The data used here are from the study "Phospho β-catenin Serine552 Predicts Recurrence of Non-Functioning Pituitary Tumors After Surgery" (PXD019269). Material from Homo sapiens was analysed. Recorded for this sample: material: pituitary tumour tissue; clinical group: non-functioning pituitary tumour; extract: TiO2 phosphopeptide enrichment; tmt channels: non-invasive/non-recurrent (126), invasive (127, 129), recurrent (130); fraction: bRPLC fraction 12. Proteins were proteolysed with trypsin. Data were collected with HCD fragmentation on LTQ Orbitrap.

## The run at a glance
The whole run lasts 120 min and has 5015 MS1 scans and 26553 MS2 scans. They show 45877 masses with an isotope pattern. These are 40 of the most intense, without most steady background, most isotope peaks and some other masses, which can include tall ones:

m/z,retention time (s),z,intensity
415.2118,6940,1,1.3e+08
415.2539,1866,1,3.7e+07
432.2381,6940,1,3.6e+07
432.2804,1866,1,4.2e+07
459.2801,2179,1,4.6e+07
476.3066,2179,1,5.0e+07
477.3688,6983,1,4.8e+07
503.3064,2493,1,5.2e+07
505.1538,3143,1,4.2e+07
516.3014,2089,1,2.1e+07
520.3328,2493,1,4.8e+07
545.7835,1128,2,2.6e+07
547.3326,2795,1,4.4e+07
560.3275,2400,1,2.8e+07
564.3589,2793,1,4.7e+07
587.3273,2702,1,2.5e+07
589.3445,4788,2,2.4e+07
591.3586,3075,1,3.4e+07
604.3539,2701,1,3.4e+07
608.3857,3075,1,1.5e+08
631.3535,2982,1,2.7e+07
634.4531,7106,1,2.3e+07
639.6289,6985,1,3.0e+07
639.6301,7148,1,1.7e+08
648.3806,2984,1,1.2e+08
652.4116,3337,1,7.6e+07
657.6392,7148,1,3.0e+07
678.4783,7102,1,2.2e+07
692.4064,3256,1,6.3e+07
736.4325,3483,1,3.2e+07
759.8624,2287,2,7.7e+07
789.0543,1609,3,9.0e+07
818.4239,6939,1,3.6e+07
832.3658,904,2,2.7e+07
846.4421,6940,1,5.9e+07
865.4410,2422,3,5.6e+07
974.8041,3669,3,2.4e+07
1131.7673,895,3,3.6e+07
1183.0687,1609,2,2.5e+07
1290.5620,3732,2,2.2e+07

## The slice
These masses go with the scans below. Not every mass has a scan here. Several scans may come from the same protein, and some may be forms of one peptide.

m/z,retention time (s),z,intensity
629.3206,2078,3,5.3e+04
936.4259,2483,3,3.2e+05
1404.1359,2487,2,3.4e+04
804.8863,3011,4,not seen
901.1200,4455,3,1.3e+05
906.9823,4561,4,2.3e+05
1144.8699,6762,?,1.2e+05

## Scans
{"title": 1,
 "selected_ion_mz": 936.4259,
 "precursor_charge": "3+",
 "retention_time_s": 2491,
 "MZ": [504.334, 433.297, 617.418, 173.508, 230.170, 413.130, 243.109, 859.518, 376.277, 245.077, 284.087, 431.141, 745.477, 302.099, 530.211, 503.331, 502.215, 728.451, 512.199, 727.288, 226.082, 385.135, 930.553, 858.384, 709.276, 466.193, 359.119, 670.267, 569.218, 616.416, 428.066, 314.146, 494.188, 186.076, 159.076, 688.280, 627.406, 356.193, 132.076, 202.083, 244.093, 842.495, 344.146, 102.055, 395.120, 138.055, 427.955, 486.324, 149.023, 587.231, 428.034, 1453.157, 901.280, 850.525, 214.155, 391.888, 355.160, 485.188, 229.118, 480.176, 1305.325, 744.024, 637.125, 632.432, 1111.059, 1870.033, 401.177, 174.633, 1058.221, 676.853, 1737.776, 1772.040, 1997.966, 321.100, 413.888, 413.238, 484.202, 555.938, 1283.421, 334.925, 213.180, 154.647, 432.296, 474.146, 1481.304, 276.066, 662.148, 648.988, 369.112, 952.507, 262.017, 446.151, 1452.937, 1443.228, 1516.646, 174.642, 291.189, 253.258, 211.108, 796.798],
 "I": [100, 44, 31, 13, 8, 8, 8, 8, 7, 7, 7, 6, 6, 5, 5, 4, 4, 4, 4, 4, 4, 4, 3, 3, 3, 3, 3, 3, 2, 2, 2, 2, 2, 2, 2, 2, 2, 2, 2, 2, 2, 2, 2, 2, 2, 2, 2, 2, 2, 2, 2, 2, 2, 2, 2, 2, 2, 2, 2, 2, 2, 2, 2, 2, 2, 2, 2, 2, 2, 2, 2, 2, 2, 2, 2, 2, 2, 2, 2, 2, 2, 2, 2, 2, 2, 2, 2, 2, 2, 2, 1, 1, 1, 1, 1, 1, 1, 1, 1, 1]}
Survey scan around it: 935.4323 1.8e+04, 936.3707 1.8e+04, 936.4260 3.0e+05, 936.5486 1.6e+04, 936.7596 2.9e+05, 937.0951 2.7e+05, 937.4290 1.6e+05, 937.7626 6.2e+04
What each peak is: 504.334: y3+, 433.297: y2+, 617.418: y4+, 230.170: whole tag, 413.130: b4-H2O+, 243.109: int. NQ, 859.518: y6+, 376.277: y1+, 245.077: int. DE, 284.087: b3-H2O+, 431.141: b4+, 745.477: y5+, 302.099: b3+, 530.211: b5+, 502.215: a5+, 728.451: y5-NH3+, 512.199: b5-H2O+, 727.288: b8-H2O+, 226.082: int. NE-H2O, 930.553: y7+, 858.384: b9+, 359.119: int. DNE, 670.267: b7-H2O+, 569.218: b6-H2O+, 314.146: int. ANQ, 159.076: a2+, 688.280: b7+, 356.193: int. NQI, 202.083: int. NS, 244.093: int. NE, 842.495: y6-NH3+, 344.146: int. DEV, 102.055: a1+, 486.324: y3-H2O+, 587.231: b6+, 229.118: int. EV, 401.177: int. SANQ, 474.146: int. DDNE, 446.151: int. TDDN, 211.108: int. EV-H2O
Peptide call: EGDEVGTGITDDNEDENSANQIAGK[+229.1629] [almost certain, 99%]

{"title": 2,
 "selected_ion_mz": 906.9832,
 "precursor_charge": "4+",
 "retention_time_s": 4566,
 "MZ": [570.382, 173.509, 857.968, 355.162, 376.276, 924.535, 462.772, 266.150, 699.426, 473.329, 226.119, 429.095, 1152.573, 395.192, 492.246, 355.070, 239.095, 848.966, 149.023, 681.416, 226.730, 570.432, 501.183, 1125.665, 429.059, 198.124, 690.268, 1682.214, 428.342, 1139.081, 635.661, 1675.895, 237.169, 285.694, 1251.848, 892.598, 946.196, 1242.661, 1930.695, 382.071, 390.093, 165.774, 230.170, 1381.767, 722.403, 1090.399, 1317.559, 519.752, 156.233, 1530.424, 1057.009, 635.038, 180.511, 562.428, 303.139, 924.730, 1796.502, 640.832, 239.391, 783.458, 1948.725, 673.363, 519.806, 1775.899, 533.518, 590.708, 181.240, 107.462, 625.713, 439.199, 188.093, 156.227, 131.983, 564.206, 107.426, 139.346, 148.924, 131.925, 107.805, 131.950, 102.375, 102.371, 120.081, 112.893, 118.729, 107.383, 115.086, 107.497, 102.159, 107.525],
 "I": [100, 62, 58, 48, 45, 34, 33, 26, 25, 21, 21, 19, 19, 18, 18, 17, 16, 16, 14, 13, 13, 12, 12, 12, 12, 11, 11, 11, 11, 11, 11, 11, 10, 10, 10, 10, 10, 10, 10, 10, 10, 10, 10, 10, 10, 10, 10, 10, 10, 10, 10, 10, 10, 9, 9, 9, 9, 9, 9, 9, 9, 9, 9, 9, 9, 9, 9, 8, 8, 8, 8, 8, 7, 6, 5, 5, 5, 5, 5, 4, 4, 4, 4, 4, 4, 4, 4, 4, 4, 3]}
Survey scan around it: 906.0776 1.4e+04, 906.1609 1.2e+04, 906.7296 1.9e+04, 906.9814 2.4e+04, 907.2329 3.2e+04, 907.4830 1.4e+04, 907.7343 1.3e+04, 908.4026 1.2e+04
What each peak is: 570.382: y3+, 355.162: int. PQE, 376.276: y1+, 924.535: y6+, 462.772: y6++, 266.150: int. PPA, 699.426: y4+, 473.329: y2+, 1152.573: b16++, 395.192: int. PPAE, 492.246: int. PPPAE, 681.416: y4-H2O+, 237.169: y2++, 285.694: y3++, 230.170: whole tag, 722.403: b8++
Peptide call: [+229.1629]-NLEELEEK[+229.1629]STT[+79.9663]PPPAEPVSLPQEPPK[+229.1629] picked at isotope +1 [about even, 40%] or [+229.1629]-NLEELEEK[+229.1629]S[+79.9663]TTPPPAEPVSLPQEPPK[+229.1629] picked at isotope +1 [less likely, 30%] or [+229.1629]-NLEELEEK[+229.1629]ST[+79.9663]TPPPAEPVSLPQEPPK[+229.1629] picked at isotope +1 [less likely, 15%] or none of these [less likely, 15%]

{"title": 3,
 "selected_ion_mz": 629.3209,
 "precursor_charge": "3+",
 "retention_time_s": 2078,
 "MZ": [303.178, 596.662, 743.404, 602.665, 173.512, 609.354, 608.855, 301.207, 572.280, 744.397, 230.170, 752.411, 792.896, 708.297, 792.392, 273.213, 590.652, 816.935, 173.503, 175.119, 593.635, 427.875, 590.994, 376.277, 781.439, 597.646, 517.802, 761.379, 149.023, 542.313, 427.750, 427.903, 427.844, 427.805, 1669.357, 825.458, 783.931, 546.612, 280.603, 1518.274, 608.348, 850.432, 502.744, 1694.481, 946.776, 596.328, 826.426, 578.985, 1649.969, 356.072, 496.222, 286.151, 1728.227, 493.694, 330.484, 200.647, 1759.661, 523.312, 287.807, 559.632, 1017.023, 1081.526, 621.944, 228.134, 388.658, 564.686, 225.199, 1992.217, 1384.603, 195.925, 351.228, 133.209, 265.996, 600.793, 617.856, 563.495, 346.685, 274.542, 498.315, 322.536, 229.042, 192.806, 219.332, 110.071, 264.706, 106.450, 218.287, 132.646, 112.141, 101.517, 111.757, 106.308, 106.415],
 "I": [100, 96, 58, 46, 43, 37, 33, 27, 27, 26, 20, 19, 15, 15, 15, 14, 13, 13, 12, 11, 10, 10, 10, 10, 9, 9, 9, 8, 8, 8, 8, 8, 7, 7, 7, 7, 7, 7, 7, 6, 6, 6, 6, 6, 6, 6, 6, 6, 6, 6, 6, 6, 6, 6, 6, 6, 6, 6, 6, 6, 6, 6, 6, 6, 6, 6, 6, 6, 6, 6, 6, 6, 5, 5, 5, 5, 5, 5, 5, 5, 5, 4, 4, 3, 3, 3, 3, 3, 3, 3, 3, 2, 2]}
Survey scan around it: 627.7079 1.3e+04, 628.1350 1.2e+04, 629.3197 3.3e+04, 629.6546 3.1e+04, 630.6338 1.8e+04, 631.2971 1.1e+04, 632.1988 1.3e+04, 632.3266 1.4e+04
What each peak is: 303.178: y2+, 596.662: precursor-H3PO4+++, 743.404: b14-H3PO4++, 609.354: b11-H3PO4++ isotope, 608.855: b11-H3PO4++, 301.207: b1+, 572.280: y5+, 230.170: whole tag, 792.896: b14++ isotope, 792.392: b14++, 273.213: a1+, 175.119: y1+, 781.439: b7+, 517.802: b9++, 542.313: b4+, 496.222: y8-NH3++, 286.151: y2-NH3+
Peptide call: [+229.1629]-APGSPAAPRIS[+79.9663]PGDQR [highly likely, 90%]

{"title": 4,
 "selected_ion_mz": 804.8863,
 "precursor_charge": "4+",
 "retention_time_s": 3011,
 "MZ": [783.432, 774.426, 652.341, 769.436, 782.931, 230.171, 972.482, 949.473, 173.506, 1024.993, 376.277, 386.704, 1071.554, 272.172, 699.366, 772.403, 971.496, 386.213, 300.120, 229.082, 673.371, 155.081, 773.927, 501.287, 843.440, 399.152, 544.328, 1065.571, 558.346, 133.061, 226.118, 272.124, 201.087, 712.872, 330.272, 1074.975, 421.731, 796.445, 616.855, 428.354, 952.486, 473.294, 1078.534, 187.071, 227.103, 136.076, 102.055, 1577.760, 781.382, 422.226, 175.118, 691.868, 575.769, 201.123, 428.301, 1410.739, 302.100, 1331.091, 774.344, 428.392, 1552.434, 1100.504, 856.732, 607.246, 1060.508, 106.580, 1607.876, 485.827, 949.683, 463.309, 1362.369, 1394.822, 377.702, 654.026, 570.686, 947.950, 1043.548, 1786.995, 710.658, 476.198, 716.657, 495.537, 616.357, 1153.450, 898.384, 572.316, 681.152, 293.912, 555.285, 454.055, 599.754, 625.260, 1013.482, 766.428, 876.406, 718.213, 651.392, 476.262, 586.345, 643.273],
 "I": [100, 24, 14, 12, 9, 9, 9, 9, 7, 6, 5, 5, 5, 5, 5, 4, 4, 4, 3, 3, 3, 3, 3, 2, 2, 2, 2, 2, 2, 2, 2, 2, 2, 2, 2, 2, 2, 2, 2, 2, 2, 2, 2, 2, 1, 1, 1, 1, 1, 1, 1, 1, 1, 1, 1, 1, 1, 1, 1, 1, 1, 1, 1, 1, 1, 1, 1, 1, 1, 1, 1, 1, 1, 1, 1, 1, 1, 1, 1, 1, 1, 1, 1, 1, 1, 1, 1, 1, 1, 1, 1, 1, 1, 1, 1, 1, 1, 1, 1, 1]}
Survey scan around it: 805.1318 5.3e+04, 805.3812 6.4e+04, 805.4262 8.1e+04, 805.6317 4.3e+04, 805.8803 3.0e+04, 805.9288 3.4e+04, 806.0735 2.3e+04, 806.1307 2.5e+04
What each peak is: 652.341: y6+, 230.171: whole tag, 949.473: y9+, 1024.993: y21-H3PO4++, 272.172: y2+, 971.496: b7+, 386.213: b5++, 300.120: b3+, 229.082: b2+, 272.124: a3+, 201.087: a2+, 712.872: y13++, 421.731: b6++, 102.055: immonium E, 781.382: y7+, 175.118: y1+, 1060.508: y10-NH3+, 377.702: b5-NH3++, 947.950: y19-H3PO4++, 555.285: y5+
Peptide call: [+42.0106]-ADANK[+229.1629]AEVPGATGGDS[+79.9663]PHLQPAEPPGEPR [highly likely, 85%] or [+42.0106]-ADANK[+229.1629]AEVPGAT[+79.9663]GGDSPHLQPAEPPGEPR [less likely, 10%]

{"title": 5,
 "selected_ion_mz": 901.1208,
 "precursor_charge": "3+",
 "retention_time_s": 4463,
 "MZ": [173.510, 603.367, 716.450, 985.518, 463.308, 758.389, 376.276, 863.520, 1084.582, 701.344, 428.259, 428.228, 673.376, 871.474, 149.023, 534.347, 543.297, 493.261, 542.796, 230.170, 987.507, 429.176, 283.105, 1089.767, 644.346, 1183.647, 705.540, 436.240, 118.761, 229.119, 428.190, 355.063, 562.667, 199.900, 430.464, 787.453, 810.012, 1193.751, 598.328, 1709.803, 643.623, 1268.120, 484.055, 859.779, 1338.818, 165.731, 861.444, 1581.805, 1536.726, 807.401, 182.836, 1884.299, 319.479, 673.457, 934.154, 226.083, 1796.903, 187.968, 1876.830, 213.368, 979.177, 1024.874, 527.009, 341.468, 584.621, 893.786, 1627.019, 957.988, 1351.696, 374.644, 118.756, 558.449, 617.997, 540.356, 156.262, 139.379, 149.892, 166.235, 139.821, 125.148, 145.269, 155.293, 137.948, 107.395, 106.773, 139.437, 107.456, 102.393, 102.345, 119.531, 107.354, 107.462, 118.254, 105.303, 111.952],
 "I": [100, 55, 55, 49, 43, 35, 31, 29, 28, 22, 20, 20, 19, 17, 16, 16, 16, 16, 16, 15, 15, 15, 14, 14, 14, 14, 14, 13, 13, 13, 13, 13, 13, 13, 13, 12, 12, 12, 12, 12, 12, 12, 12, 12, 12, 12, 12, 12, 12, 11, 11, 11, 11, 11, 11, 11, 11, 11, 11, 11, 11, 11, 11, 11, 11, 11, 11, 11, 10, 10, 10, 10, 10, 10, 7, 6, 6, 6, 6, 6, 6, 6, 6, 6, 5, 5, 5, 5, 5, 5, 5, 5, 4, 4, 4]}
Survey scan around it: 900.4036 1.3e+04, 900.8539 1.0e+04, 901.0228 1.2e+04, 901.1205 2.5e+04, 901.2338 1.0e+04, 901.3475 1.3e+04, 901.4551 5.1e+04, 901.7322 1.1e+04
What each peak is: 603.367: y4-H3PO4+, 716.450: y5-H3PO4+, 985.518: b7+, 463.308: y2+, 758.389: b5+, 376.276: y1+, 863.520: y6-H3PO4+, 1084.582: b8+, 701.344: y4+, 871.474: b6+, 534.347: y3+, 230.170: whole tag, 429.176: int. GNEQ, 644.346: b4+, 1183.647: b9+, 1351.696: b11-H2O+
Peptide call: [+229.1629]-LGEDNINVVEGNEQFIS[+79.9663]ASK[+229.1629] [almost certain, 99%]

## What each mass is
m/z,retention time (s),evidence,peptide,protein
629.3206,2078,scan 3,[+229.1629]-APGSPAAPRIS[+79.9663]PGDQR,NPDC1
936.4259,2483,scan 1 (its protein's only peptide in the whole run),EGDEVGTGITDDNEDENSANQIAGK[+229.1629],INTS14 (rests on one peptide)
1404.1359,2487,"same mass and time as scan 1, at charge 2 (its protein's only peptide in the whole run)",EGDEVGTGITDDNEDENSANQIAGK[+229.1629],INTS14 (rests on one peptide)
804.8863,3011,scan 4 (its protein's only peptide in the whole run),[+42.0106]-ADANK[+229.1629]AEVPGATGGDS[+79.9663]PHLQPAEPPGEPR (site uncertain),MYEF2 (rests on one peptide)
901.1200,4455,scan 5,[+229.1629]-LGEDNINVVEGNEQFIS[+79.9663]ASK[+229.1629],"PRSS1 of Bos taurus, a contaminant"
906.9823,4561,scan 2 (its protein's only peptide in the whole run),[+229.1629]-NLEELEEK[+229.1629]STT[+79.9663]PPPAEPVSLPQEPPK[+229.1629] picked at isotope +1 (site uncertain),G3BP2 (rests on one peptide)
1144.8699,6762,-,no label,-